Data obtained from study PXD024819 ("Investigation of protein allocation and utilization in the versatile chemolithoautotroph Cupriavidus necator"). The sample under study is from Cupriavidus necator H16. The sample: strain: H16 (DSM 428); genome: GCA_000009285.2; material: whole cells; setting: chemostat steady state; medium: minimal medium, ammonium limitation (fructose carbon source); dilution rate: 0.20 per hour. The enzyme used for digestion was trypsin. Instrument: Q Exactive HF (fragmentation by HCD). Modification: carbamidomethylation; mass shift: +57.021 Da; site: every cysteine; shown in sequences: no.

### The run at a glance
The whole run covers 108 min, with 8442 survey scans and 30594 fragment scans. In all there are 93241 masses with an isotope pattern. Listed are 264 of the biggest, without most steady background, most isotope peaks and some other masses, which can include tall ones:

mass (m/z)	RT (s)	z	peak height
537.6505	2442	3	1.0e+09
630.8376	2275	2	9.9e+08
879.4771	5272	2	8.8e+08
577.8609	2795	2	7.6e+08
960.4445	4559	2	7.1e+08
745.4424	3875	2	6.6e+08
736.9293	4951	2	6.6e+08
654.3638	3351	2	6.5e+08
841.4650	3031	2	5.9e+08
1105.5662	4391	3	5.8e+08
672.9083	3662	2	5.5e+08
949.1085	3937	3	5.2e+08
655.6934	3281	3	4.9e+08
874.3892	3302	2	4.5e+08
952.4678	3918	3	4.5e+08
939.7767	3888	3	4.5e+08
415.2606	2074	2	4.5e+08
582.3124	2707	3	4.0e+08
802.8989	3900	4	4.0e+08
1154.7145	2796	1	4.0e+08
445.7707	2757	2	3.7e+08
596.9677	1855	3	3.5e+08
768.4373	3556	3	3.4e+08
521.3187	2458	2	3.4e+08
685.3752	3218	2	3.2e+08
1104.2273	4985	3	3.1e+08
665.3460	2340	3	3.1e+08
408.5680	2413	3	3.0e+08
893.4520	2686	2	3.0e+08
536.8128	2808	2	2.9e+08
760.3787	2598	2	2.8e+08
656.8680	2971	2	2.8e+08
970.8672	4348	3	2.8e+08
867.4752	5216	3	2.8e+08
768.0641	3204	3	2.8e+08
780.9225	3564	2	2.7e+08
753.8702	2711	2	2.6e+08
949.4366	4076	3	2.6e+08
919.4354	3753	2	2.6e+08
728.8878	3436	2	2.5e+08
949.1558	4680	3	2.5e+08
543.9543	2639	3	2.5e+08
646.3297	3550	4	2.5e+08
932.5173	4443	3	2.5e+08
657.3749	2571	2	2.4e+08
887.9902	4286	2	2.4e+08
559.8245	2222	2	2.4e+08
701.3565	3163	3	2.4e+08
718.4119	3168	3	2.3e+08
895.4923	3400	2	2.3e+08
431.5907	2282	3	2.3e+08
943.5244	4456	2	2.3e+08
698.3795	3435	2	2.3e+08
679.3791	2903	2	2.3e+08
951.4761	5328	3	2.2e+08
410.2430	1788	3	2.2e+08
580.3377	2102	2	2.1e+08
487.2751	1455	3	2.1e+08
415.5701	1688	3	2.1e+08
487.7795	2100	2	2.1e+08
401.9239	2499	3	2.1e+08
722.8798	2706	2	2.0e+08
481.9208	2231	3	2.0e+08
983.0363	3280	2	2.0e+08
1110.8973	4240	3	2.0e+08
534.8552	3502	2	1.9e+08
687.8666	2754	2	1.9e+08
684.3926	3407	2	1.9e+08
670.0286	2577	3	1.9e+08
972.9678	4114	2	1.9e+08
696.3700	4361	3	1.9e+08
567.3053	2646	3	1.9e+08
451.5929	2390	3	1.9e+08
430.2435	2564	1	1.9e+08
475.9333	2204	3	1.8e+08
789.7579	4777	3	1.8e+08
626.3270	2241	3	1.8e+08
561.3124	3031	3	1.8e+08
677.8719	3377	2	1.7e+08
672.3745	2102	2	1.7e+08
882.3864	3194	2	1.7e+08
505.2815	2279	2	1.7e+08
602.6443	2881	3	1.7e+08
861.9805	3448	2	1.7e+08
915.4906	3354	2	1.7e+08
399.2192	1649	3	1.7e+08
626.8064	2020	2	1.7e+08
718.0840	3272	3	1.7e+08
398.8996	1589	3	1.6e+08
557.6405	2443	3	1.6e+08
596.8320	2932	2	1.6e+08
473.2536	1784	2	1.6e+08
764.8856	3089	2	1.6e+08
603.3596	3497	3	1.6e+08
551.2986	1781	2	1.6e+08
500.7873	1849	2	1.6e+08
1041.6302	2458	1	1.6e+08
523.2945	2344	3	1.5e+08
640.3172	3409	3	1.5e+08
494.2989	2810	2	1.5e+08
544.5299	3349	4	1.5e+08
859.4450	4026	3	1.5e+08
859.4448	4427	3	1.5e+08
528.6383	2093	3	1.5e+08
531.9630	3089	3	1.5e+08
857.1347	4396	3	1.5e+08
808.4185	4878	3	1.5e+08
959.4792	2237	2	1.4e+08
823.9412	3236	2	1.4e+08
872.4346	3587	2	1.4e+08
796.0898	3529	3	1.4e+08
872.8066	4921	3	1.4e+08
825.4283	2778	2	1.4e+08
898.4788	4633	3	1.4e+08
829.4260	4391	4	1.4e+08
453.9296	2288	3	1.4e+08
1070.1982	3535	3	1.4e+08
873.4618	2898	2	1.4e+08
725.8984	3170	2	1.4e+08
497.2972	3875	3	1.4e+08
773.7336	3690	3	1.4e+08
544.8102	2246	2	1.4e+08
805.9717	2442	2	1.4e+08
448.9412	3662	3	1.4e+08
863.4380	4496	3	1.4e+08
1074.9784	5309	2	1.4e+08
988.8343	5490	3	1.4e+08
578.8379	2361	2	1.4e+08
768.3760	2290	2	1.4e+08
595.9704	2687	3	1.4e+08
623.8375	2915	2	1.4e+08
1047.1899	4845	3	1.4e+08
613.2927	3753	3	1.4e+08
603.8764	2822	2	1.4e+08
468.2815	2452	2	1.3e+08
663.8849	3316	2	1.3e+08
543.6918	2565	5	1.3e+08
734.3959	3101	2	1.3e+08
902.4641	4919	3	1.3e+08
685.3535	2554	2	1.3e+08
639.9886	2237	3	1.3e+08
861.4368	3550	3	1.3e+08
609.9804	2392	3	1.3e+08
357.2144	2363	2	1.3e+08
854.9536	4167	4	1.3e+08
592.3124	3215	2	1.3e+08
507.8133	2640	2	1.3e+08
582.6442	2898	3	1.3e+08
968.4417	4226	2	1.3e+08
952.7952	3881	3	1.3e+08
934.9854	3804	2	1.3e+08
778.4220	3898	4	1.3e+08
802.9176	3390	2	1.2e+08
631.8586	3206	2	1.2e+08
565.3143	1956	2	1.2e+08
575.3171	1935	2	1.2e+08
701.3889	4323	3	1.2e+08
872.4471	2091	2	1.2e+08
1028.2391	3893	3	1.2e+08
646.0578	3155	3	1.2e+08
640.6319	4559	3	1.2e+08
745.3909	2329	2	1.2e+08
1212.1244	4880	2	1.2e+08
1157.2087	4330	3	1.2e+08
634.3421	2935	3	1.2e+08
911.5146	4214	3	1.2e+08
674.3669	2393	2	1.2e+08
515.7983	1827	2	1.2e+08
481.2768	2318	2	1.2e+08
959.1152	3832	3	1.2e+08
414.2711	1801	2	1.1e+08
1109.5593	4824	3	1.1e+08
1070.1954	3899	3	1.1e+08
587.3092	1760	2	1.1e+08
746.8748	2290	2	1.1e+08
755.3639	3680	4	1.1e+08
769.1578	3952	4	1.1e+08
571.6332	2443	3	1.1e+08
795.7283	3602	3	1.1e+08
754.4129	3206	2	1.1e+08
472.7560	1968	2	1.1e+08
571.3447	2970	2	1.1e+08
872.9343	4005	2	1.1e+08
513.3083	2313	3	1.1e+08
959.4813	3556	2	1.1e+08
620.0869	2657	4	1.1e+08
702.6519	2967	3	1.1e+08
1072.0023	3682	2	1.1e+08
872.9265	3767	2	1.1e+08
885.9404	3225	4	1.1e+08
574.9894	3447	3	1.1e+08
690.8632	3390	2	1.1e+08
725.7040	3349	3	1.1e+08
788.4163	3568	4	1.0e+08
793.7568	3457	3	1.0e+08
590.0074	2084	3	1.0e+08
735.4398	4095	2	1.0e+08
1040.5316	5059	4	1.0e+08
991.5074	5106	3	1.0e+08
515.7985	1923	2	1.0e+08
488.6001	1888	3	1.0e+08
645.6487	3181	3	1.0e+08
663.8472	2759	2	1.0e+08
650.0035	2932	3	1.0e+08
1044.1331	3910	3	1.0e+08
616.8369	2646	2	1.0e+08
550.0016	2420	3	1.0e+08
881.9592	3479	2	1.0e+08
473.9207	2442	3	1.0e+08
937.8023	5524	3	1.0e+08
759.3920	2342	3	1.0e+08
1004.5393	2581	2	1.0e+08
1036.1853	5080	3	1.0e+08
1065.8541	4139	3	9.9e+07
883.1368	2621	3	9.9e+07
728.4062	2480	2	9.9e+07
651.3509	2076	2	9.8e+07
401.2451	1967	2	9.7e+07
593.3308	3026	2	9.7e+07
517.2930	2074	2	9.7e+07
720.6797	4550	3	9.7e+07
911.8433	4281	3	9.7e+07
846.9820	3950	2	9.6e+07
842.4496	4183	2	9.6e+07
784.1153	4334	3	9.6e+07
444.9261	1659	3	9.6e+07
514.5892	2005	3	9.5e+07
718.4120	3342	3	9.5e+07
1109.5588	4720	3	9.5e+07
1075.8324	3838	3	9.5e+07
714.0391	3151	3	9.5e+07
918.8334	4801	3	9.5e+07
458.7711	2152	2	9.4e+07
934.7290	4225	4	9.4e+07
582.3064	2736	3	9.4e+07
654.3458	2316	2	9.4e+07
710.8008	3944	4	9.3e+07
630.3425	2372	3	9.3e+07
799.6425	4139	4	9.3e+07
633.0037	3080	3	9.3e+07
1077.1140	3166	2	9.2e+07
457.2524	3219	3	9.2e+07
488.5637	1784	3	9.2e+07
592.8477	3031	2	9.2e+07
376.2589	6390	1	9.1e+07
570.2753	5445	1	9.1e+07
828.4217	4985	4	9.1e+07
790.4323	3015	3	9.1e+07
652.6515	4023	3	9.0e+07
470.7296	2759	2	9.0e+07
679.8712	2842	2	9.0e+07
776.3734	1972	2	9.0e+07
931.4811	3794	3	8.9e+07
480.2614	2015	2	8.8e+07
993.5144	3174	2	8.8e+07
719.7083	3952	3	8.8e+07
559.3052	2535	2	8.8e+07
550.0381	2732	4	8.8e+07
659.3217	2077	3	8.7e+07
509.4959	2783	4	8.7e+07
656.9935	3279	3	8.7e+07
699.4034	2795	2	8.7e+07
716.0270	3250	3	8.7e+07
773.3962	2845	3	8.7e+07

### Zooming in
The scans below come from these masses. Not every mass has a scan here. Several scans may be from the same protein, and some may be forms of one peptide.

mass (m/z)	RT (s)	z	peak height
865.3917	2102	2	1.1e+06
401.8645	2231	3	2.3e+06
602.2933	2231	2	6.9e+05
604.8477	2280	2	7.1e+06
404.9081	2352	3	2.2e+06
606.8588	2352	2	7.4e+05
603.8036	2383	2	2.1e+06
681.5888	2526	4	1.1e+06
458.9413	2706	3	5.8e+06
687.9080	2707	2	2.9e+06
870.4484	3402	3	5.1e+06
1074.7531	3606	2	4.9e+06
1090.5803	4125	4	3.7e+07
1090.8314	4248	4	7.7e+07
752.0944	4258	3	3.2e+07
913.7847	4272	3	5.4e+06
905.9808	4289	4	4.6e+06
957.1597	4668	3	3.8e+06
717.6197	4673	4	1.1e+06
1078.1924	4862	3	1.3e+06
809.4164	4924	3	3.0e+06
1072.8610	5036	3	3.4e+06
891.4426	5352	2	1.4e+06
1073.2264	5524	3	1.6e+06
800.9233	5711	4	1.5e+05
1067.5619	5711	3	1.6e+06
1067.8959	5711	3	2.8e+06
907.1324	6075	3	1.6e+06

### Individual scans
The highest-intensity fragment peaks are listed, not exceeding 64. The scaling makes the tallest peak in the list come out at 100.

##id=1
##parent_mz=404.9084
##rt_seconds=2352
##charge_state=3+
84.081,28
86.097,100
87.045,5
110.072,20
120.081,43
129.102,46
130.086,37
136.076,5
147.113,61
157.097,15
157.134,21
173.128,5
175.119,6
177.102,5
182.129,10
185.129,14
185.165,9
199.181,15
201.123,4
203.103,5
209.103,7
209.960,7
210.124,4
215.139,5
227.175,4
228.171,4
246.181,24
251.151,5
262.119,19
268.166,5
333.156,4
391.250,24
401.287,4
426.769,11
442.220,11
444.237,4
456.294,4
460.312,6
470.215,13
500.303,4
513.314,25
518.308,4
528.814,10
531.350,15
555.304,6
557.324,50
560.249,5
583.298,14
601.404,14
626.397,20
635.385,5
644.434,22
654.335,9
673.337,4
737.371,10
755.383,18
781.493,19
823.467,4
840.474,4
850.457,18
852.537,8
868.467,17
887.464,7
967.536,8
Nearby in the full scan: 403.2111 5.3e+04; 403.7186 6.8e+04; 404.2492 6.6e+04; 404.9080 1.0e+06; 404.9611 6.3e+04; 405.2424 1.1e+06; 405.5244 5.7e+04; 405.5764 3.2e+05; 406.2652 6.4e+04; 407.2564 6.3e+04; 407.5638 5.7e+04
What it could be: {"VGGFAHLATLVK": "99%"}
From: 5'-Nucleotidase/2',3'-cyclic phosphodiesterase or related esterase (soxB, Q0K5V0)
Identified fragments: immonium L/I 86.097, y1 147.113, y11^2 557.324, a2 129.102, immonium F 120.081, y1-NH3 130.086, immonium K-NH3 84.081, y2 246.181, y7^2 391.250, y6 644.434, int. LA-CO 157.134, immonium H 110.072, int. GGF 262.119, y7 781.493, y5 531.350, b2 157.097, int. LA 185.129, y8^2 426.769, y10^2 528.814, b10 967.536, y8 852.537, int. AH 209.103, y4 460.312, int. HL 251.151, int. TL 215.139, y9^2 500.303, y2-H2O 228.171, int. GGFA 333.156

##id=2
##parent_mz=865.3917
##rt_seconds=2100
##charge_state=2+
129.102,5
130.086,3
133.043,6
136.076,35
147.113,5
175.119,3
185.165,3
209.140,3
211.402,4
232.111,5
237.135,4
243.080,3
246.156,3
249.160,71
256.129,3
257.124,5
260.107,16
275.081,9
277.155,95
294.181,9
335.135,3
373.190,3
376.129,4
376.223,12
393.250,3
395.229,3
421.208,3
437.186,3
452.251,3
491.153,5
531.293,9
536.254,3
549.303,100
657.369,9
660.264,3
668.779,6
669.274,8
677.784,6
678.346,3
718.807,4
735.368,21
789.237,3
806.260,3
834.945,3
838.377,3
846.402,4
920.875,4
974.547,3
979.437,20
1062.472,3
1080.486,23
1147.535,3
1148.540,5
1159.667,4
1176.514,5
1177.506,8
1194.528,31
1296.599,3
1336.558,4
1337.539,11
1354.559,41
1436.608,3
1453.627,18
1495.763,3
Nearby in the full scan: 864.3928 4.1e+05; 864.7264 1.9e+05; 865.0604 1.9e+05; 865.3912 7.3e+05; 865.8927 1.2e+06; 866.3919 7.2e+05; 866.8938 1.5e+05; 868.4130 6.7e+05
What it could be: {"YLVCNTDEGEPGTFK": "99%"}
From: NADH-quinone oxidoreductase subunit F (nuoF, Q0KCS5)
Identified fragments: y5 549.303, b2 277.155, a2 249.160, y12 1354.559, immonium Y 136.076, y11 1194.528, y10 1080.486, y7 735.368, y9 979.437, y13 1453.627, int. VC 260.107, b3 376.223, y12-NH3 1337.539, y2 294.181, y5-H2O 531.293, int. CN 275.081, y12-NH3^2 669.274, y11-NH3 1177.506, immonium C(cam) 133.043, y12-H2O^2 668.779, y12^2 677.784, y1-H2O 129.102, int. VC-CO 232.111, y1 147.113, y11-H2O 1176.514, int. CNTD 491.153, int. CNT 376.129, y8-H2O 846.402, y13-NH3^2 718.807, y12-H2O 1336.558, b13 1436.608, y3 395.229, y6 678.346, y1-NH3 130.086, int. PGT 256.129, y4 452.251, b4 536.254, y10-H2O 1062.472, int. LVC 373.190

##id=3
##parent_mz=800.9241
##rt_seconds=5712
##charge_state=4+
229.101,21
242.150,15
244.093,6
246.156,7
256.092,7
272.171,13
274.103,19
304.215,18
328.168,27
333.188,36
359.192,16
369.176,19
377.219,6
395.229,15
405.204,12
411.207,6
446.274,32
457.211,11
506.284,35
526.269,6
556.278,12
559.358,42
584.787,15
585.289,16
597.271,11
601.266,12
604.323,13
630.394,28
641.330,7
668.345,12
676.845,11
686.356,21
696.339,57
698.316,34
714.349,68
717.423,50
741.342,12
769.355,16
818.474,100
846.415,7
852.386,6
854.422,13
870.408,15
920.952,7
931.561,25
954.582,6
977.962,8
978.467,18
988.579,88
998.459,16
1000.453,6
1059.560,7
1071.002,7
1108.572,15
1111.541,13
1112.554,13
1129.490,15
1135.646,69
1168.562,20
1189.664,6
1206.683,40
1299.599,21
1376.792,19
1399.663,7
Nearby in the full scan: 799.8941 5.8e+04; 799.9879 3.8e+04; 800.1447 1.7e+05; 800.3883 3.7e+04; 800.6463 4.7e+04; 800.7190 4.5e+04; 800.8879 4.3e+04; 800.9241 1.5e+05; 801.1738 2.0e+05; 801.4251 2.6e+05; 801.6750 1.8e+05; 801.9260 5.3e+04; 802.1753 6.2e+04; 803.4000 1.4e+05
What it could be: {"EGSLPMVPPTVMGDATGALGLAFGITSAILSAR": "90%"}
From: CoA transferase (caiB, Q0KE87)
Identified fragments: y8 818.474, y10 988.579, y11 1135.646, b7 714.349, b7-H2O 696.339, y7 717.423, y5 559.358, y12 1206.683, y3 333.188, y4 446.274, y6 630.394, int. PMV 328.168, y9 931.561, int. PM 229.101, a7 686.356, b3 274.103, y14 1376.792, b4-H2O 369.176, int. GITS 359.192, b11 1108.572, int. GAL 242.150, int. VPPT 395.229, int. PTVMGD 601.266, b6-H2O 597.271, y2 246.156, b3-H2O 256.092, int. GDA 244.093, y12-NH3 1189.664, int. PPTVM 526.269

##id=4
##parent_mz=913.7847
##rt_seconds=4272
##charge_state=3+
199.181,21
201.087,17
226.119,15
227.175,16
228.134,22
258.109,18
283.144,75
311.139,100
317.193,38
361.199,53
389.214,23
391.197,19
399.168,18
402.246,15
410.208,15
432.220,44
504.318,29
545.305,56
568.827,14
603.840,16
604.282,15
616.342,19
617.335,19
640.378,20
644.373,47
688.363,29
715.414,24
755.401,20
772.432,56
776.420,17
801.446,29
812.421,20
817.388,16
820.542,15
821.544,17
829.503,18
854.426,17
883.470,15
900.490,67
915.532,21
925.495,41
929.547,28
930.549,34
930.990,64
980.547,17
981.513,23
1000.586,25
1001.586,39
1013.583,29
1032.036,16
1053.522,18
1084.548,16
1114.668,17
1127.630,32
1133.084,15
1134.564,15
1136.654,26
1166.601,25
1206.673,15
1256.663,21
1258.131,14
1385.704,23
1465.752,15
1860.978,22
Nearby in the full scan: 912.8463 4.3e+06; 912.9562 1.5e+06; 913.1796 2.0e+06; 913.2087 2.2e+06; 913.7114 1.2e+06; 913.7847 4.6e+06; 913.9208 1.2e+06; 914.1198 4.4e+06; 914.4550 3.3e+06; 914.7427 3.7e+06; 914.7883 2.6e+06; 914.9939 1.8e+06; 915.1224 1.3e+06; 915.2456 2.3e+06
What it could be: {"YFVPDWTFGIQEENLQQVIDAAR": "99%"}
From: 5'-Nucleotidase/2',3'-cyclic phosphodiesterase or related esterase (soxB, Q0K5V0)
Identified fragments: b2 311.139, a2 283.144, y8 900.490, y5 545.305, y7 772.432, y6 644.373, y4 432.220, y3 317.193, y9 1013.583, y12 1385.704, y11 1256.663, y7-NH3 755.401, int. PDW 399.168, int. DAA 258.109, b5-H2O 604.282, y8-NH3 883.470, b3 410.208

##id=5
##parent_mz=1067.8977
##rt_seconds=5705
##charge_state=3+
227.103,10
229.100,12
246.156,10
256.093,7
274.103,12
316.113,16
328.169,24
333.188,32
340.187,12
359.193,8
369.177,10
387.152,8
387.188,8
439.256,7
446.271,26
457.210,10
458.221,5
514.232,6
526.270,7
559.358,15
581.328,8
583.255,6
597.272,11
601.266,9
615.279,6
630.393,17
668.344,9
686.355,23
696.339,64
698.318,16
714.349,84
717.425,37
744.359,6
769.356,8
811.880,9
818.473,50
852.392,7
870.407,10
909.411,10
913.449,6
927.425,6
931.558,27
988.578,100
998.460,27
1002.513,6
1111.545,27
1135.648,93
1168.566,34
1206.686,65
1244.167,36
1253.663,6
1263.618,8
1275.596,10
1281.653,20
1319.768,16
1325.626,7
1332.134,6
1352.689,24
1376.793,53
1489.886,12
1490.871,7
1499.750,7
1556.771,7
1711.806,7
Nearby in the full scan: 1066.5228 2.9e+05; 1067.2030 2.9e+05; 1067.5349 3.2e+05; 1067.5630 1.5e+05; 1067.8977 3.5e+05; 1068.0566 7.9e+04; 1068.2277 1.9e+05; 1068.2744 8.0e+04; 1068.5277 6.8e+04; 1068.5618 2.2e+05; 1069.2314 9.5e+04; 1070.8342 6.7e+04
What it could be: {"EGSLPMVPPTVMGDATGALGLAFGITSAILSAR with an M+1 precursor": "99%"}
From: CoA transferase (caiB, Q0KE87)
Identified fragments: y10 988.578, y11 1135.648, b7 714.349, y12 1206.686, b7-H2O 696.339, y14 1376.793, y8 818.473, y7 717.425, y26^2 1244.167, y3 333.188, y9 931.558, y4 446.271, int. PMV 328.169, a7 686.355, y6 630.393, y13 1319.768, y5 559.358, int. PM 229.100, b3 274.103, y15 1489.886, b6-H2O 597.272, y2 246.156, b4-H2O 369.177, int. PTVMGD 601.266, b4 387.188, a4 359.193, b3-H2O 256.093, int. PPTVM 526.270, b18 1711.806, b6 615.279

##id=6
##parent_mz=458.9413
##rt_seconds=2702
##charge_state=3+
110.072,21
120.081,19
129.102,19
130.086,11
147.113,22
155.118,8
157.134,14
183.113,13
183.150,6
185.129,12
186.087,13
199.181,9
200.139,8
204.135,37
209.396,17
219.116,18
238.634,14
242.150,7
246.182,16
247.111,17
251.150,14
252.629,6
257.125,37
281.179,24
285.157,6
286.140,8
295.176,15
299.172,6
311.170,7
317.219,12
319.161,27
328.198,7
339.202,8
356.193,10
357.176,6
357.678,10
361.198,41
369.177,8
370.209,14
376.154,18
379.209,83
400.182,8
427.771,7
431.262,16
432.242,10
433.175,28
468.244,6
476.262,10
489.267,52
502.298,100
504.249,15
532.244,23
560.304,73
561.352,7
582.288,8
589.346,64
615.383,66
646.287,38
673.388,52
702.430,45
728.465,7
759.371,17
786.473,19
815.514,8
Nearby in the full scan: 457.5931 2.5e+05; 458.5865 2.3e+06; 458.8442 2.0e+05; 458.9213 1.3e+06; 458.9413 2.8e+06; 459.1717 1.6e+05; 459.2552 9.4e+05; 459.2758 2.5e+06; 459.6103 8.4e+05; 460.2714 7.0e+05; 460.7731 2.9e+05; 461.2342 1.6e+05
What it could be: {"HIQPLILAGLDGK": "99%"}
From: NADH-quinone oxidoreductase subunit F (nuoF, Q0KCS5)
Identified fragments: b3 379.209, y6 560.304, b5 589.346, y5 489.267, y7 673.388, b6 702.430, b3-H2O 361.198, y2 204.135, y3 319.161, y1 147.113, immonium H 110.072, y8 786.473, y1-H2O 129.102, b5^2 295.176, b4^2 238.634, int. LA-CO 157.134, b2 251.150, int. LA 185.129, y1-NH3 130.086, b4 476.262, y4 432.242, b7 815.514, int. IQP 339.202, int. GLD 286.140, int. IQ 242.150, a5 561.352, int. AGLD 357.176
Likely interfering peptide: M[Oxidation]VEGVNILANAVK, 3+, precursor 458.59. Ions: y2 246.182, b2 247.111, y3 317.219, b3 376.154, y4 431.262, b4 433.175, y5 502.298, b5 532.244, y6 615.383, b6 646.287, y7 728.465, b7 759.371

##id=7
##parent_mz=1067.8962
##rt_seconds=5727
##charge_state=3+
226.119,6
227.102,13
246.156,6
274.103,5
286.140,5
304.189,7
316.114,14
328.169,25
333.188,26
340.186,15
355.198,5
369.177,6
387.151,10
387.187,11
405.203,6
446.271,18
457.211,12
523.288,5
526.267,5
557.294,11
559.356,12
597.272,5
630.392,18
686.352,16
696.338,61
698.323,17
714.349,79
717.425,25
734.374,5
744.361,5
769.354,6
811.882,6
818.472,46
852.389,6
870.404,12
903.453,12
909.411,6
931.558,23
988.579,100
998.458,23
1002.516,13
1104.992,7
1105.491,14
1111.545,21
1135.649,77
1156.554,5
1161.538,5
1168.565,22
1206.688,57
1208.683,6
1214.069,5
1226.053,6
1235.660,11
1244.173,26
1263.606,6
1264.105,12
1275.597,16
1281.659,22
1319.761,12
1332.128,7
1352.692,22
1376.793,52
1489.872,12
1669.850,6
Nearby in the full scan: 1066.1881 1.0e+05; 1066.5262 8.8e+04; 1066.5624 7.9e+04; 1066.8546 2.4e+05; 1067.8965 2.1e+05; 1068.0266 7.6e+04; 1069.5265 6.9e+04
What it could be: {"EGSLPMVPPTVMGDATGALGLAFGITSAILSAR with an M+1 precursor": "99%"}
From: CoA transferase (caiB, Q0KE87)
Identified fragments: y10 988.579, b7 714.349, y11 1135.649, b7-H2O 696.338, y12 1206.688, y14 1376.793, y8 818.472, y26^2 1244.173, y3 333.188, y7 717.425, int. PMV 328.169, y9 931.558, y4 446.271, y6 630.392, a7 686.352, y15 1489.872, y5 559.356, y13 1319.761, y26-NH3^2 1235.660, b4 387.187, b4-H2O 369.177, y2 246.156, b6-H2O 597.272, b3 274.103, int. PPTVM 526.267, int. GSLP 355.198

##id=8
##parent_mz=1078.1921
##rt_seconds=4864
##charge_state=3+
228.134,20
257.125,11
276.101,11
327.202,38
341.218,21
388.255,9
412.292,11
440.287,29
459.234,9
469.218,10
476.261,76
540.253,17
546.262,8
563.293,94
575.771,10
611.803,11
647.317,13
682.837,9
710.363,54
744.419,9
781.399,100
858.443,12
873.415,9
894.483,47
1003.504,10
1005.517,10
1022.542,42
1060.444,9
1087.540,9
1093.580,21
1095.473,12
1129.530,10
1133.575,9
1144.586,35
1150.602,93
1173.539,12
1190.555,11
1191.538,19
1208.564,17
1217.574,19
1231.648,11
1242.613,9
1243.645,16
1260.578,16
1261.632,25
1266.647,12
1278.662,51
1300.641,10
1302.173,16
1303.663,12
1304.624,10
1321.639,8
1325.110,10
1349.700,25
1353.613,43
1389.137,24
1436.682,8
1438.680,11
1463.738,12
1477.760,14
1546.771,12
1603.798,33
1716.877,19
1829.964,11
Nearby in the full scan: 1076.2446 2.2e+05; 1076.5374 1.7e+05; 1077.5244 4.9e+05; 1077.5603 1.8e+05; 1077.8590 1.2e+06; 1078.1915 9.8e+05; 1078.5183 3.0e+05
What it could be: {"GNFN[Deamidated]GTFDQLILDGLM[Oxidation]QAQGAQIAFSPGFR with an M+2 precursor": "70%", "GN[Deamidated]FNGTFDQLILDGLM[Oxidation]QAQGAQIAFSPGFR with an M+2 precursor": "15%", "anything else": "15%"}
From: 5'-Nucleotidase/2',3'-cyclic phosphodiesterase or related esterase (soxB, Q0K5V0)
Identified fragments for the leading candidate: y7 781.399, y5 563.293, y11 1150.602, y4 476.261, y6 710.363, y12 1278.662, y8 894.483, y9 1022.542, y12-NH3 1261.632, y13 1349.700, y10 1093.580, b11-NH3 1191.538, b11 1208.564, y14 1477.760, b10 1095.473, int. AQG 257.125, int. M[Oxidation]Q 276.101, b11-H2O 1190.555, y19-NH3^2 1003.504, y9-NH3 1005.517, b12-NH3 1304.624, y4-NH3 459.234, y11-NH3 1133.575, y5-NH3 546.262, b12 1321.639, b13 1436.682

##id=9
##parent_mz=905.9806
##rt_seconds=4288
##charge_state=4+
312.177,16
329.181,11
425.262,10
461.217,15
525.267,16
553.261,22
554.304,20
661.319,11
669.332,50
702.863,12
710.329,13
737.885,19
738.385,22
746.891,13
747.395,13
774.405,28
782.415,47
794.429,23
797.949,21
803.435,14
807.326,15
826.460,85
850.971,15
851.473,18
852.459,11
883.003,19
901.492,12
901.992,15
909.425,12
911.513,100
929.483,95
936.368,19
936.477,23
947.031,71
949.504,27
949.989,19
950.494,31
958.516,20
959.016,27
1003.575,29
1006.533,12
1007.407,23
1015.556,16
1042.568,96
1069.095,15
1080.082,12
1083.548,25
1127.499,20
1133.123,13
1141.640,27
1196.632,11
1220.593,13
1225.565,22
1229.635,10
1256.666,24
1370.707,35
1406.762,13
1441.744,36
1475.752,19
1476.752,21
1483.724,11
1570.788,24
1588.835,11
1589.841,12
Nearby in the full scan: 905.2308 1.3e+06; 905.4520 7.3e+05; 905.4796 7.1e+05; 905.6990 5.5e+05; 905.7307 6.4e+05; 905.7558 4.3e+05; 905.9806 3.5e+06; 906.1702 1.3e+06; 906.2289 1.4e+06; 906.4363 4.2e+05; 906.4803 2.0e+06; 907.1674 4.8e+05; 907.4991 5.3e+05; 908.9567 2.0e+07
What it could be: {"VVEFEGIGPGPLCGAMLAGLGAEVTLVTRPVAPDAR with an M+1 precursor": "90%"}
From: CoA transferase (caiB, Q0KE87)
Identified fragments: y18^2 911.513, y16^2 826.460, y19^2 947.031, y20^2 1003.575, b7 774.405, y29^3 949.504, y15^2 797.949, y17^2 883.003, y21^2 1069.095, y23^2 1133.123, b6 661.319, b15 1483.724

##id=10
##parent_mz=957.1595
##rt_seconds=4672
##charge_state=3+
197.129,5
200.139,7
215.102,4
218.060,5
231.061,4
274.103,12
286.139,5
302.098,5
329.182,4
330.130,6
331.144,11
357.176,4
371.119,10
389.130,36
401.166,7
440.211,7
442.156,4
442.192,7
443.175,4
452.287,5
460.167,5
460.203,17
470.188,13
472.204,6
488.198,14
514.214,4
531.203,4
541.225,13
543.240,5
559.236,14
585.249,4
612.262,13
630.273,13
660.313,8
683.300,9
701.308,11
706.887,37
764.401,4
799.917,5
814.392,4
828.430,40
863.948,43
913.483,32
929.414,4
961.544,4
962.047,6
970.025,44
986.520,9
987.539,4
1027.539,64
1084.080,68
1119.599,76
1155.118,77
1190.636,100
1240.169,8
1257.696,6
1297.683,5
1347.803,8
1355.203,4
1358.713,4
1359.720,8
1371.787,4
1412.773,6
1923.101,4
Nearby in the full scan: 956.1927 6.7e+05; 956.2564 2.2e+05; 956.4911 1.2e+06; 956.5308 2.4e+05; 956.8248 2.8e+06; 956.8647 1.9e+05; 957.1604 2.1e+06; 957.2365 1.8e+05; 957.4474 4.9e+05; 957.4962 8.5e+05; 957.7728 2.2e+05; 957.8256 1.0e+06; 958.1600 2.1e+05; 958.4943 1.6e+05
What it could be: {"SADDVAAALDLVAGADALIEGLRPGAMER with an M+2 precursor": "99%"}
From: CoA transferase (caiB, Q0KE87)
Identified fragments: y24^2 1190.636, y23^2 1155.118, y22^2 1119.599, y21^2 1084.080, y20^2 1027.539, y19^2 970.025, y17^2 863.948, y16^2 828.430, y13^2 706.887, b4 389.130, y18^2 913.483, a5 460.203, b6 559.236, b5 488.198, b7-H2O 612.262, b5-H2O 470.188, b6-H2O 541.225, b7 630.273, b3 274.103, b8 701.308, b4-H2O 371.119, b8-H2O 683.300, y9 986.520, y6 660.313, y25^2 1240.169, int. ADDV 401.166, y13 1412.773, int. DDV 330.130, y26^2 1297.683, int. ADD 302.098, int. DVA 286.139, y15^2 799.917, b10 929.414, y14^2 764.401, b9 814.392, y27^2 1355.203, int. DD 231.061, int. DV 215.102, int. DVAA 357.176

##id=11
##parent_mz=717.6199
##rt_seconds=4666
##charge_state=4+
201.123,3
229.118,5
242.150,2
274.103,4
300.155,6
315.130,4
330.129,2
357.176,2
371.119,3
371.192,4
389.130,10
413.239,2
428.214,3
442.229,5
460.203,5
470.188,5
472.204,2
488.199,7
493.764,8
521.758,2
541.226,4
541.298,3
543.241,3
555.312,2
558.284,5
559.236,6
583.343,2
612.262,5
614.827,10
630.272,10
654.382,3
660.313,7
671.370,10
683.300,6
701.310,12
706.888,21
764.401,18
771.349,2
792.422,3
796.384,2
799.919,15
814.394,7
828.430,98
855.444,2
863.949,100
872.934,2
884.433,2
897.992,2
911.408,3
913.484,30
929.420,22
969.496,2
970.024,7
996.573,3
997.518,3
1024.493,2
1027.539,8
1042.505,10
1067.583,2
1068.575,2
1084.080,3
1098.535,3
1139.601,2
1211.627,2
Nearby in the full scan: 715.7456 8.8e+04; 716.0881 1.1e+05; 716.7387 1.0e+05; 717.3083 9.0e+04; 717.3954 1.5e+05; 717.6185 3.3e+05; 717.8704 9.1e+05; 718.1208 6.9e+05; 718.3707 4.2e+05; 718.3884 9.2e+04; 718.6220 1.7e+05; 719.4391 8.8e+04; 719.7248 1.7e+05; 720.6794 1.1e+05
What it could be: {"SADDVAAALDLVAGADALIEGLRPGAMER": "99%"}
From: CoA transferase (caiB, Q0KE87)
Identified fragments: y17^2 863.949, y16^2 828.430, y18^2 913.484, b10 929.420, y13^2 706.888, y14^2 764.401, y15^2 799.919, b8 701.310, y12^2 671.370, b11 1042.505, y11^2 614.827, b7 630.272, b4 389.130, y20^2 1027.539, y9^2 493.764, y6 660.313, b5 488.199, y19^2 970.024, b9 814.394, b6 559.236, int. ALD 300.155, b8-H2O 683.300, y10^2 558.284, b7-H2O 612.262, int. LD 229.118, b5-H2O 470.188, a5 460.203, b6-H2O 541.226, int. AALD 371.192, b3 274.103, int. AGAD 315.130, y10-NH3 1098.535, y21^2 1084.080, b4-H2O 371.119, b10-H2O 911.408, int. LD-CO 201.123, b11-H2O 1024.493, y9-NH3 969.496, int. VAA 242.150, y11-NH3 1211.627, b9-H2O 796.384, int. ALDL 413.239, int. DDV 330.129, int. DVAA 357.176

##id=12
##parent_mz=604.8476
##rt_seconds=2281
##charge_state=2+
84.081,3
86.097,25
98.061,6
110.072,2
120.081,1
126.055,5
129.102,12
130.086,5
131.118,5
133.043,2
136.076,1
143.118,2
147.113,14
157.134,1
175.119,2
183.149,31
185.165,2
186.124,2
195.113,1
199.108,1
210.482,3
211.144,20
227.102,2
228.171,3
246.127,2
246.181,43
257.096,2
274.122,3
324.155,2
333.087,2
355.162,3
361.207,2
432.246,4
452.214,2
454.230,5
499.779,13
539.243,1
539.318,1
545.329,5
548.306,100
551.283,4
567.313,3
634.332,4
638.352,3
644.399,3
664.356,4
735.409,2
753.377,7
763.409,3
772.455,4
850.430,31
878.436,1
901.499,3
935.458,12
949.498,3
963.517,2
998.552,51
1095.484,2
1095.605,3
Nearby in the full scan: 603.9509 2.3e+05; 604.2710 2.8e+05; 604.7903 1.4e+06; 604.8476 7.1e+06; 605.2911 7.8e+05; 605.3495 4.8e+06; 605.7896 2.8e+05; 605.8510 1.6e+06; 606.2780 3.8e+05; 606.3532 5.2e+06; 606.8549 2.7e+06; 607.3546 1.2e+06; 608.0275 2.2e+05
What it could be: {"IPPEQVIADVK": "99%"}
From: NADH-quinone oxidoreductase subunit F (nuoF, Q0KCS5)
Identified fragments: y10^2 548.306, y9 998.552, y2 246.181, a2 183.149, immonium L/I 86.097, b2 211.144, y1 147.113, y9^2 499.779, y1-H2O 129.102, int. PEQV 454.230, y5 545.329, y1-NH3 130.086, y4 432.246, y7 772.455, int. PPEQV 551.283, y10 1095.605, int. PEQ 355.162, y8 901.499, int. PEQVI 567.313, y2-H2O 228.171, immonium K-NH3 84.081, int. PEQVIA 638.352, y6 644.399, int. PE 227.102, int. PPE 324.155, b9 963.517, int. PPEQ 452.214, y3 361.207, int. PP 195.113, int. PE-CO 199.108

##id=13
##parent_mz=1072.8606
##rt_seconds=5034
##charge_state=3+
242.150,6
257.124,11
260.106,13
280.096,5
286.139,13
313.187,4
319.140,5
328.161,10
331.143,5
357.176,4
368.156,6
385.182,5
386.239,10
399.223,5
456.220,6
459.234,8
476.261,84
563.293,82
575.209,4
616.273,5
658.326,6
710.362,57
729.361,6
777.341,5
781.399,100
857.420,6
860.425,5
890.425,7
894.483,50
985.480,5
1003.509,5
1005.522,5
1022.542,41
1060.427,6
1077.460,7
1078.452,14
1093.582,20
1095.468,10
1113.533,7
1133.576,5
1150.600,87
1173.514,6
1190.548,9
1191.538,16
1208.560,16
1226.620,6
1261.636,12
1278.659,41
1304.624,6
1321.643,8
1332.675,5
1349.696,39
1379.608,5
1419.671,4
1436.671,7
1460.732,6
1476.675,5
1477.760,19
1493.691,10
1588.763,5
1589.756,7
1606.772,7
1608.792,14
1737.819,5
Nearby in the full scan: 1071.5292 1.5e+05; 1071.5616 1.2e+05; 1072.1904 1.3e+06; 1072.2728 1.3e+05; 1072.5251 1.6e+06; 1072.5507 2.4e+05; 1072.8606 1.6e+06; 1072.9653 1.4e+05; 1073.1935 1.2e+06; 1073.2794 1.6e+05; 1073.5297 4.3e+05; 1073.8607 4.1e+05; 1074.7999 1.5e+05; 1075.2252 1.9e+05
What it could be: {"GNFN[Deamidated]GTFDQLILDGLMQAQGAQIAFSPGFR with an M+2 precursor": "85%", "anything else": "15%"}
From: 5'-Nucleotidase/2',3'-cyclic phosphodiesterase or related esterase (soxB, Q0K5V0)
Identified fragments: y7 781.399, y11 1150.600, y4 476.261, y5 563.293, y6 710.362, y8 894.483, y12 1278.659, y9 1022.542, y13 1349.696, y10 1093.582, y14 1477.760, b11-NH3 1191.538, b11 1208.560, y15 1608.792, b10-NH3 1078.452, int. MQ 260.106, int. LDG 286.139, y12-NH3 1261.636, int. AQG 257.124, b10 1095.468, int. QAQ 328.161, b14 1493.691, b11-H2O 1190.548, y4-NH3 459.234, b12 1321.643, b15-NH3 1589.756, b15 1606.772, b10-H2O 1077.460, b13 1436.671, b12-NH3 1304.624, int. QL 242.150, y14-NH3 1460.732, b14-NH3 1476.675, int. QAQG 385.182, int. ILDG 399.223, y11-NH3 1133.576, y9-NH3 1005.522, y13-NH3 1332.675, b15-H2O 1588.763, b3 319.140, int. MQA 331.143, b16 1737.819, int. AQI 313.187, int. DQL 357.176, b6-NH3 575.209

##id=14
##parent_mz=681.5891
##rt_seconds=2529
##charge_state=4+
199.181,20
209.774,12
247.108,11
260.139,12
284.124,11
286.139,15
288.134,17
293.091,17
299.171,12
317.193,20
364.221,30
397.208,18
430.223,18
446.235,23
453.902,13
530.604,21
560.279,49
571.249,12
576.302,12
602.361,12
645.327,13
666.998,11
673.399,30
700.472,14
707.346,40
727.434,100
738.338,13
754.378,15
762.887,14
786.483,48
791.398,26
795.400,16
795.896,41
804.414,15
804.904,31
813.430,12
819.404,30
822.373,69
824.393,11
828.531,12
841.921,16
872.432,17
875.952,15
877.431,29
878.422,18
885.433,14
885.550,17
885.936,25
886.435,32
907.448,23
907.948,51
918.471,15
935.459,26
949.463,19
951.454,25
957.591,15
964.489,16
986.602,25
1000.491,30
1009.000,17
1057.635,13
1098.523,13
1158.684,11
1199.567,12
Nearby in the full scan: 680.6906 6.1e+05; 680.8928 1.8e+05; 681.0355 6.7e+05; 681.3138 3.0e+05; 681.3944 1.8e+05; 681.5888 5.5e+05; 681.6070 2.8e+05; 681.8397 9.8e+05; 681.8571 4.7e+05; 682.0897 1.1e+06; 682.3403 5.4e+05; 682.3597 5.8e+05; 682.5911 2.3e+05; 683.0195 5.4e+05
What it could be: {"QYGIRPGTPQAHAFTYLDFNEAAR": "90%"}
From: 5'-Nucleotidase/2',3'-cyclic phosphodiesterase or related esterase (soxB, Q0K5V0)
Identified fragments: y7 822.373, y5 560.279, y6 707.346, b16-NH3^2 886.435, b15-NH3^2 804.904, b18-NH3^2 1000.491, y8 935.459, b16-H2O^2 885.936, y4 446.235, y3 317.193, b18^2 1009.000, b14-NH3^2 754.378, b15-H2O^2 804.414, b14^2 762.887, y9 1098.523, b12-NH3^2 645.327, y10 1199.567, b11-H2O^2 576.302

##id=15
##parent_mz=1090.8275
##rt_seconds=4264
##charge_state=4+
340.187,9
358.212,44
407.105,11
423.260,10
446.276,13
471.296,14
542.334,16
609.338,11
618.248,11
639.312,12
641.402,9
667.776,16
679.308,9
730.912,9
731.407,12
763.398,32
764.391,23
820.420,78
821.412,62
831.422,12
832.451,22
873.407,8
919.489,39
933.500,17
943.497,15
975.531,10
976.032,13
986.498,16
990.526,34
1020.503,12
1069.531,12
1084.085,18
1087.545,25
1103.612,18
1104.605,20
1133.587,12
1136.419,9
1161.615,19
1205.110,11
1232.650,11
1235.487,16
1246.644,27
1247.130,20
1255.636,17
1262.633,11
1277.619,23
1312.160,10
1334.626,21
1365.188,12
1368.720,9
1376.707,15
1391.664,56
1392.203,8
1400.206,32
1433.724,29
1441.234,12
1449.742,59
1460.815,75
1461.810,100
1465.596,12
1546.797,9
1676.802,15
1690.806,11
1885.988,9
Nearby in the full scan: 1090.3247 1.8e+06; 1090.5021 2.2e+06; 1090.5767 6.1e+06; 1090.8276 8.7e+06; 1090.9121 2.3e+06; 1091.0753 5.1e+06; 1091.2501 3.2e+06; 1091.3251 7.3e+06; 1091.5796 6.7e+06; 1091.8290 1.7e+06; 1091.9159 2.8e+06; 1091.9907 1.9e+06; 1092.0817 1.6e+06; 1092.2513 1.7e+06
What it could be: {"FKPPFPASFGLYGKPTTINN[Deamidated]TETFAAVPFLLAVGPENYLK with an M+2 precursor": "45%", "FKPPFPASFGLYGKPTTIN[Deamidated]NTETFAAVPFLLAVGPENYLK with an M+2 precursor": "45%"}
From: NADH-quinone oxidoreductase subunit F (nuoF, Q0KCS5)
Identified fragments for the leading candidate: y13 iso1 1461.810, y7 820.420, y13 1460.815, b27^2 1449.742, int. PFL 358.212, y8 919.489, y9 990.526, b26^2 1400.206, y6 763.398, b23-NH3^2 1247.130, y10 1103.612, b23^2 1255.636, int. PFLLA 542.334, int. PFLL 471.296, b18^2 iso1 976.032, y13^2 iso1 731.407, b27-NH3^2 1441.234, b22^2 1205.110, b18^2 975.531, y3 423.260, y13^2 730.912, int. PFLLAV 641.402

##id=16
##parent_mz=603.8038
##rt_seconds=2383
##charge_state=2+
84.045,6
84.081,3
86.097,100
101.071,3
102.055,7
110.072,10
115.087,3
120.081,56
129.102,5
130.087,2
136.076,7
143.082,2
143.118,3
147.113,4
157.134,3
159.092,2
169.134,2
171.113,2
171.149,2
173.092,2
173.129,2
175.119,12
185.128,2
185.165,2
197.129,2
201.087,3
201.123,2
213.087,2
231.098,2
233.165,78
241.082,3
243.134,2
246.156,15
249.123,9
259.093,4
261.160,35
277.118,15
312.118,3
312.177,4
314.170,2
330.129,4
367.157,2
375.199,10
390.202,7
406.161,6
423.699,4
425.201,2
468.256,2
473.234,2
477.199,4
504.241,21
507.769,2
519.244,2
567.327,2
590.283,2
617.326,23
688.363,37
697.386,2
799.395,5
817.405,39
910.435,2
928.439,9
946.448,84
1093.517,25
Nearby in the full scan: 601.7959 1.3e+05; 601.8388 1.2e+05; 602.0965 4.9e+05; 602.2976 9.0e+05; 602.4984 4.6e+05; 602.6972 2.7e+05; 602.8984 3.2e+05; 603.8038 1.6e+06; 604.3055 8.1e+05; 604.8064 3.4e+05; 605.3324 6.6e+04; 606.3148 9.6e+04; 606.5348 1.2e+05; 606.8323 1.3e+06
What it could be: {"IFEEALEEAR": "99%"}
From: NADH-quinone oxidoreductase subunit F (nuoF, Q0KCS5)
Identified fragments: immonium L/I 86.097, y8 946.448, a2 233.165, immonium F 120.081, y7 817.405, y6 688.363, b2 261.160, y9 1093.517, y5 617.326, y4 504.241, y2 246.156, int. FE 277.118, y1 175.119, y3 375.199, int. FE-CO 249.123, y8-H2O 928.439, b3 390.202, immonium E 102.055, immonium E-H2O 84.045, int. FEE 406.161, y7-H2O 799.395, int. FEEA 477.199, int. EE 259.093, int. EEA 330.129, int. EA 201.087, int. EEA-H2O 312.118, int. EE-H2O 241.082, int. AL-CO 157.134, b5 590.283, int. AL 185.128, int. LE 243.134, int. EE-CO 231.098, int. EAL 314.170, int. EA-CO 173.092, b4 519.244

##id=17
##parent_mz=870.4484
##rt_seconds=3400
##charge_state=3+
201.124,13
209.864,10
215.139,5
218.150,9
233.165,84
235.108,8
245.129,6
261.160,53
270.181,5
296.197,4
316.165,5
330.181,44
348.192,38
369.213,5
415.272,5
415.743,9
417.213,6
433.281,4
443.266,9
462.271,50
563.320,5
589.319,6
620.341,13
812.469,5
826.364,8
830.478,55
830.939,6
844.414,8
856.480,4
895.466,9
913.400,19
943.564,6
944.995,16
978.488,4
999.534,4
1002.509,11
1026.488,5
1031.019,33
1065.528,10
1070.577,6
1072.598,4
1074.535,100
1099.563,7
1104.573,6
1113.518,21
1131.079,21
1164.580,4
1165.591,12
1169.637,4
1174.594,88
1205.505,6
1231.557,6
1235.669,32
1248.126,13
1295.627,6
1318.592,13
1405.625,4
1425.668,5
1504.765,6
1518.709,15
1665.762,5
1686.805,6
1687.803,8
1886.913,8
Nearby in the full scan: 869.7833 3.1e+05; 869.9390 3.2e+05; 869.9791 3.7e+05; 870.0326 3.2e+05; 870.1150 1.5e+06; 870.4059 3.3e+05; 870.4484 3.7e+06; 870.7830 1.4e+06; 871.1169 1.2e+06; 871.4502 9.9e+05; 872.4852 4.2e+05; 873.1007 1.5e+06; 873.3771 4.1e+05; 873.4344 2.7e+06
What it could be: {"IFSISGDVERPGN[Deamidated]YEIPLGTPFAK with an M+1 precursor": "90%"}
From: NADH-quinone oxidoreductase subunit F (nuoF, Q0KCS5)
Identified fragments: y20^2 1074.535, y22^2 1174.594, a2 233.165, y8 830.478, b2 261.160, y4 462.271, b3-H2O 330.181, b3 348.192, y19^2 1031.019, y11 1235.669, y21^2 1131.079, y17^2 944.995, y23^2 1248.126, y2-NH3 201.124, y6 620.341, y22-H2O^2 1165.591, y18^2 1002.509, b20-NH3^2 1065.528, y16^2 895.466, y8^2 415.743, b4-H2O 443.266, y2 218.150, int. FS 235.108, b10 1104.573, y9 943.564, y14 1504.765, int. PF 245.129, y15^2 830.939, int. TPFA 417.213, int. PFA 316.165, y8-H2O 812.469, int. PLGT 369.213, y5 563.320, y10 1072.598

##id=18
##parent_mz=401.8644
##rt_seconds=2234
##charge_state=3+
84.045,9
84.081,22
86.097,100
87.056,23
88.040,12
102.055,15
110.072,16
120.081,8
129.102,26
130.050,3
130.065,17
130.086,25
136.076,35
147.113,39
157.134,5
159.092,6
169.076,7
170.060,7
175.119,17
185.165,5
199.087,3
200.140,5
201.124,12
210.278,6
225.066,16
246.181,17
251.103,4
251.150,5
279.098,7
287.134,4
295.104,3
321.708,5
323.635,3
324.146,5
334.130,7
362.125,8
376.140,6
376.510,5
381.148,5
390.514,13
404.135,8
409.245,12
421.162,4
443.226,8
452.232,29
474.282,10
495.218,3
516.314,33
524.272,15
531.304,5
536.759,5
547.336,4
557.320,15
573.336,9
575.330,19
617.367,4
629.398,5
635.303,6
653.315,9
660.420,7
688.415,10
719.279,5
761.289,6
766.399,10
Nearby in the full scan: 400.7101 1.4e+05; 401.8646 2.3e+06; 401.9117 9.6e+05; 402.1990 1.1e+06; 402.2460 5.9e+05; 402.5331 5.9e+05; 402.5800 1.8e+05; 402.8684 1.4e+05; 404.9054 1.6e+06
What it could be: {"NWHLEDYVK": "99%"}
From: NADH-quinone oxidoreductase subunit F (nuoF, Q0KCS5)
Identified fragments: immonium L/I 86.097, y1 147.113, immonium Y 136.076, y7^2 452.232, y1-H2O 129.102, y1-NH3 130.086, a1 87.056, immonium K-NH3 84.081, y2 246.181, immonium H 110.072, y4 524.272, immonium E 102.055, y3 409.245, immonium D 88.040, y6 766.399, y5 653.315, immonium E-H2O 84.045, y7-H2O^2 443.226, int. DY 279.098, immonium W 159.092, y5-H2O 635.303, int. HL 251.150, int. WH 324.146, y8-NH3^2 536.759, int. DY-CO 251.103, b3-NH3 421.162, int. HLED 495.218
Likely interfering peptide: RVFATILVER, 3+, precursor 401.91. Ions: y1 175.119, b4 474.282, y4 516.314, b5 575.330, y5 629.398, b6 688.415

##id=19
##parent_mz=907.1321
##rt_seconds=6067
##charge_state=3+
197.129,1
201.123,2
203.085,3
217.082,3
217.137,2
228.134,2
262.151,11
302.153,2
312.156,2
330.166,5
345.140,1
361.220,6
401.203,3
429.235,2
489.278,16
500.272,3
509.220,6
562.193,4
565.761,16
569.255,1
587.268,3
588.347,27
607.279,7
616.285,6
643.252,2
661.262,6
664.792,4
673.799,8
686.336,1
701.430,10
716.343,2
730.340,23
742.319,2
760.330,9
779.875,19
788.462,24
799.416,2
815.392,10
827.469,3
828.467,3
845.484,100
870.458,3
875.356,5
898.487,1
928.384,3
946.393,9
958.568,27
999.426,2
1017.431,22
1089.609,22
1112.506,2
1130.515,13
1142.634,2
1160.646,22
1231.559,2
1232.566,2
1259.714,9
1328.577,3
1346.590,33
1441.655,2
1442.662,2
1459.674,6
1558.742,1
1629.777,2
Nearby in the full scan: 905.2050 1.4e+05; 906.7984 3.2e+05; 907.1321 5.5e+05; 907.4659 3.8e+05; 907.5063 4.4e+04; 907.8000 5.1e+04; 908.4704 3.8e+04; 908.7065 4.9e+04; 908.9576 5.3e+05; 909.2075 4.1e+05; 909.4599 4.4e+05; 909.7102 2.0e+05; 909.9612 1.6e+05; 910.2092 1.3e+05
What it could be: {"ASGEGCVVDAAITDIVAMLGSLVQVSR with an M+1 precursor": "99%"}
From: CoA transferase (caiB, Q0KE87)
Identified fragments: y8 845.484, b14 1346.590, y9 958.568, y5 588.347, y7 788.462, y11 1160.646, y10 1089.609, b11 1017.431, y4 489.278, b12 1130.515, y2 262.151, y6 701.430, b8 760.330, y12 1259.714, b10 946.393, y3 361.220, b15 1459.674, b7 661.262, int. ITD 330.166, b9 875.356, b6 562.193, b10-H2O 928.384, int. TD 217.082, int. AM 203.085, y8-H2O iso1 828.467, b14-H2O 1328.577, y8-H2O 827.469, int. AITD 401.203, int. TDIV 429.235, b17 1629.777, int. ITD-H2O 312.156, b8-H2O 742.319, b11-H2O 999.426, b7-H2O 643.252, b12-H2O 1112.506, int. SL 201.123, int. VQ 228.134, b13 iso1 1232.566, int. VAM 302.153, b13 1231.559, b15-H2O iso1 1442.662, b15-H2O 1441.655, y11-H2O 1142.634, b16 1558.742, b4 345.140

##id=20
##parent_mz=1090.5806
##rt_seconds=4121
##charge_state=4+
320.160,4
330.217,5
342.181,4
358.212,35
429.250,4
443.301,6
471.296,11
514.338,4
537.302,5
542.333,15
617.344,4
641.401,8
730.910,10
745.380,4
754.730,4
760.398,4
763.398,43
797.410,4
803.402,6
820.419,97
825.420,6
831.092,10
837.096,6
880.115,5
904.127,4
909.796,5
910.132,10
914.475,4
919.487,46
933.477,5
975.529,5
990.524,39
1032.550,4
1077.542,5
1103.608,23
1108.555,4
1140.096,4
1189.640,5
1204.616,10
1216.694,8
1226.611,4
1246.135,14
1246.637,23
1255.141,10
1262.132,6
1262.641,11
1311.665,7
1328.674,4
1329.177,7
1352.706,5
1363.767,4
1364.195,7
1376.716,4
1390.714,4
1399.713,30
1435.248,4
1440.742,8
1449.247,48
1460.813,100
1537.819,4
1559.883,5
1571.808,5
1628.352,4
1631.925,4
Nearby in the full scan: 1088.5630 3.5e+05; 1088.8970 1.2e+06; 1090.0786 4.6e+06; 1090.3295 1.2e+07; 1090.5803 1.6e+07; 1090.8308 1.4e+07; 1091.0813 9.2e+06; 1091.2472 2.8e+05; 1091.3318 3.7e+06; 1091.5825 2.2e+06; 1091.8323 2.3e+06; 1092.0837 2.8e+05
What it could be: {"FKPPFPASFGLYGKPTTINNTETFAAVPFLLAVGPENYLK with an M+2 precursor": "99%"}
From: NADH-quinone oxidoreductase subunit F (nuoF, Q0KCS5)
Identified fragments: y13 1460.813, y7 820.419, b27^2 1449.247, y8 919.487, y6 763.398, y9 990.524, int. PFL 358.212, b26^2 1399.713, y10 1103.608, b23-NH3^2 1246.637, int. PFLLA 542.333, b23-H2O^2 1246.135, int. PFLL 471.296, y13^2 730.910, b25^3 iso1 910.132, b23^2 1255.141, b22^2 1204.616, int. PFLLAV 641.401, b27-NH3^2 1440.742, y11 1216.694, b25^2 1364.195, b24^2 iso1 1329.177, b23^3 837.096, b18^2 975.529, b25^3 909.796, y4 537.302, b26^3 933.477, b12 1352.706, y14 1559.883, b11 1189.640, b19^2 1032.550, b21^3 760.398, b14 1537.819, int. PPF 342.181, y12 1363.767, int. TFA 320.160, b24^2 1328.674, b26-H2O^2 1390.714, y6-H2O 745.380, b21^2 1140.096, b5 617.344

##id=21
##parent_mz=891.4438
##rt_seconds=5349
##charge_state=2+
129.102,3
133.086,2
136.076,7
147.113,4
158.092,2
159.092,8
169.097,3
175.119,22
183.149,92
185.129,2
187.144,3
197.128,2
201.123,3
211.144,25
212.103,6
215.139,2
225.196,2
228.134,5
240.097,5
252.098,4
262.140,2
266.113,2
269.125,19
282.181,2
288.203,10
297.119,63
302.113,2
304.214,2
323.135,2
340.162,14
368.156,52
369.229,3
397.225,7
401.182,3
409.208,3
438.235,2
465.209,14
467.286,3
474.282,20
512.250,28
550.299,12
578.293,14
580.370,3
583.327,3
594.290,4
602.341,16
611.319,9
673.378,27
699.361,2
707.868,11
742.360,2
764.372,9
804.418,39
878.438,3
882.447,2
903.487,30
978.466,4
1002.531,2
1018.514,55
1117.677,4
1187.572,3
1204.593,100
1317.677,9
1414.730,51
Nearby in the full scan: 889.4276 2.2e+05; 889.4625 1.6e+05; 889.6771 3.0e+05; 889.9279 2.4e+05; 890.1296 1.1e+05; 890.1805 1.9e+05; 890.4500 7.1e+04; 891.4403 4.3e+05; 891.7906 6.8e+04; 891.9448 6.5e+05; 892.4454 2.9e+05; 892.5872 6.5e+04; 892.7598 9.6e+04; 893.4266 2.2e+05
What it could be: {"[Gln->pyro-Glu]-QAGGAPIWDVMAQWLR": "99%"}
From: 5'-Nucleotidase/2',3'-cyclic phosphodiesterase or related esterase (soxB, Q0K5V0)
Identified fragments: y9 1204.593, int. PI-CO 183.149, b4 297.119, y8 1018.514, b5 368.156, y11 1414.730, y6 804.418, y7 903.487, int. PIWD 512.250, y5 673.378, int. PI 211.144, y1 175.119, y3 474.282, a4 269.125, y4 602.341, b7 578.293, a5 340.162, b6 465.209, a7 550.299, y11^2 707.868, y2 288.203, y10 1317.677, int. PIWDV 611.319, b8 764.372, immonium W 159.092, int. PIW 397.225, a3 212.103, b3 240.097, b10 978.466, y9-NH3^2 594.290, int. AP 169.097, y9-NH3 1187.572, int. WDV 401.182, int. PIWDVM 742.360, int. WD 302.113, y1-NH3 158.092, int. API 282.181, y11-NH3^2 699.361

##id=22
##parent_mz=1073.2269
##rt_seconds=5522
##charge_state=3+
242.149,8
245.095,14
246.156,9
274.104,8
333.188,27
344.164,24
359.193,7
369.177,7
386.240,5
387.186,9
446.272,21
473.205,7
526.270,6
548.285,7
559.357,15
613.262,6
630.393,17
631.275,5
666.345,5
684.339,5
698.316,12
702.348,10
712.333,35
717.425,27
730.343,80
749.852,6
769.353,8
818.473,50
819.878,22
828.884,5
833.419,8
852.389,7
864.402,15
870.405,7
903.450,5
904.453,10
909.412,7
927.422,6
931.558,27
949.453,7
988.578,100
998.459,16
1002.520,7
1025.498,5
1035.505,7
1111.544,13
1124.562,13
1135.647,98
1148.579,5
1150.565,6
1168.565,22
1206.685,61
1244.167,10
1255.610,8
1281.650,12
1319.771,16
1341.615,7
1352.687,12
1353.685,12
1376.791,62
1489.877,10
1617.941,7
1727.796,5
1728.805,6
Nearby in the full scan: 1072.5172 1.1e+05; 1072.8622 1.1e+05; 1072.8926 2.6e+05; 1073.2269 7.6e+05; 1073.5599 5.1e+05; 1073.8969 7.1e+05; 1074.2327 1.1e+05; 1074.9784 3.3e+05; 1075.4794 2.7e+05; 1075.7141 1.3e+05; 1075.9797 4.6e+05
What it could be: {"EGSLPM[Oxidation]VPPTVMGDATGALGLAFGITSAILSAR with an M+1 precursor": "99%"}
From: CoA transferase (caiB, Q0KE87)
Identified fragments: y10 988.578, y11 1135.647, b7 730.343, y14 1376.791, y12 1206.685, y8 818.473, b7-H2O 712.333, y3 333.188, y7 717.425, y9 931.558, int. PM[Oxidation]V 344.164, y4 446.272, y6 630.393, y13 1319.771, y5 559.357, int. PM[Oxidation] 245.095, b11 1124.562, y26^2 1244.167, a7 702.348, y15 1489.877, b4 387.186, y2 246.156, b12 1255.610, b3 274.104, int. GAL 242.149, a4 359.193, b4-H2O 369.177, y17 1617.941, b18 iso1 1728.805, b6-H2O 613.262, int. PPTVM 526.270, b10 1025.498, b18 1727.796, b6 631.275, b7-CH4SO 666.345

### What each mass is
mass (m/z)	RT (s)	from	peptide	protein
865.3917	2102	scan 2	YLVCNTDEGEPGTFK	nuoF
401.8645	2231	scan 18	NWHLEDYVK	nuoF
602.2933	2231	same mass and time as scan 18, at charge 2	NWHLEDYVK	nuoF
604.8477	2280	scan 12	IPPEQVIADVK	nuoF
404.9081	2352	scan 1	VGGFAHLATLVK	soxB
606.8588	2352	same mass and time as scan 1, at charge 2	VGGFAHLATLVK	soxB
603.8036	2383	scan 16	IFEEALEEAR	nuoF
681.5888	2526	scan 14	QYGIRPGTPQAHAFTYLDFNEAAR	soxB
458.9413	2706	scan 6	HIQPLILAGLDGK	nuoF
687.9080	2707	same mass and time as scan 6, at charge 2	HIQPLILAGLDGK	nuoF
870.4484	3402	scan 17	IFSISGDVERPGN[Deamidated]YEIPLGTPFAK with an M+1 precursor	nuoF
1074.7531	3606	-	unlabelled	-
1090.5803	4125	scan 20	FKPPFPASFGLYGKPTTINNTETFAAVPFLLAVGPENYLK with an M+2 precursor	nuoF
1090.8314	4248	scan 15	FKPPFPASFGLYGKPTTINN[Deamidated]TETFAAVPFLLAVGPENYLK with an M+2 precursor (uncertain)	nuoF
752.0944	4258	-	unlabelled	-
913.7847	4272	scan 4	YFVPDWTFGIQEENLQQVIDAAR	soxB
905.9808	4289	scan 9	VVEFEGIGPGPLCGAMLAGLGAEVTLVTRPVAPDAR with an M+1 precursor	caiB
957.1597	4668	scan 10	SADDVAAALDLVAGADALIEGLRPGAMER with an M+2 precursor	caiB
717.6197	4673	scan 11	SADDVAAALDLVAGADALIEGLRPGAMER	caiB
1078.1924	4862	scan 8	GNFN[Deamidated]GTFDQLILDGLM[Oxidation]QAQGAQIAFSPGFR with an M+2 precursor (uncertain)	soxB
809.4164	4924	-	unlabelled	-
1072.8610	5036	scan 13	GNFN[Deamidated]GTFDQLILDGLMQAQGAQIAFSPGFR with an M+2 precursor	soxB
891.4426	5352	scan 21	[Gln->pyro-Glu]-QAGGAPIWDVMAQWLR	soxB
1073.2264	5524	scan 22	EGSLPM[Oxidation]VPPTVMGDATGALGLAFGITSAILSAR with an M+1 precursor	caiB
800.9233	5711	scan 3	EGSLPMVPPTVMGDATGALGLAFGITSAILSAR	caiB
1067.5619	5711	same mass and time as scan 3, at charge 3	EGSLPMVPPTVMGDATGALGLAFGITSAILSAR	caiB
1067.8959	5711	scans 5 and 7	EGSLPMVPPTVMGDATGALGLAFGITSAILSAR with an M+1 precursor	caiB
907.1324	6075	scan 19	ASGEGCVVDAAITDIVAMLGSLVQVSR with an M+1 precursor	caiB

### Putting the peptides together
- Scans 1, 4, 8, 13, 14 and 21: 5 peptides of 5'-Nucleotidase/2',3'-cyclic phosphodiesterase or related esterase (soxB, Q0K5V0). These scans cover residues 87-110, 115-126, 242-264, 392-421 and 532-547 of its 573 residues.
- Scans 2, 6, 12, 15, 16, 17, 18 and 20: 7 peptides of NADH-quinone oxidoreductase subunit F (nuoF, Q0KCS5). These scans cover residues 8-29, 44-54, 84-98, 140-149, 197-236 and 247-270 of its 431 residues.
- Scans 3, 5, 7, 9, 10, 11, 19 and 22: 4 peptides of CoA transferase (caiB, Q0KE87). These scans cover residues 15-50, 77-105 and 157-216 of its 355 residues.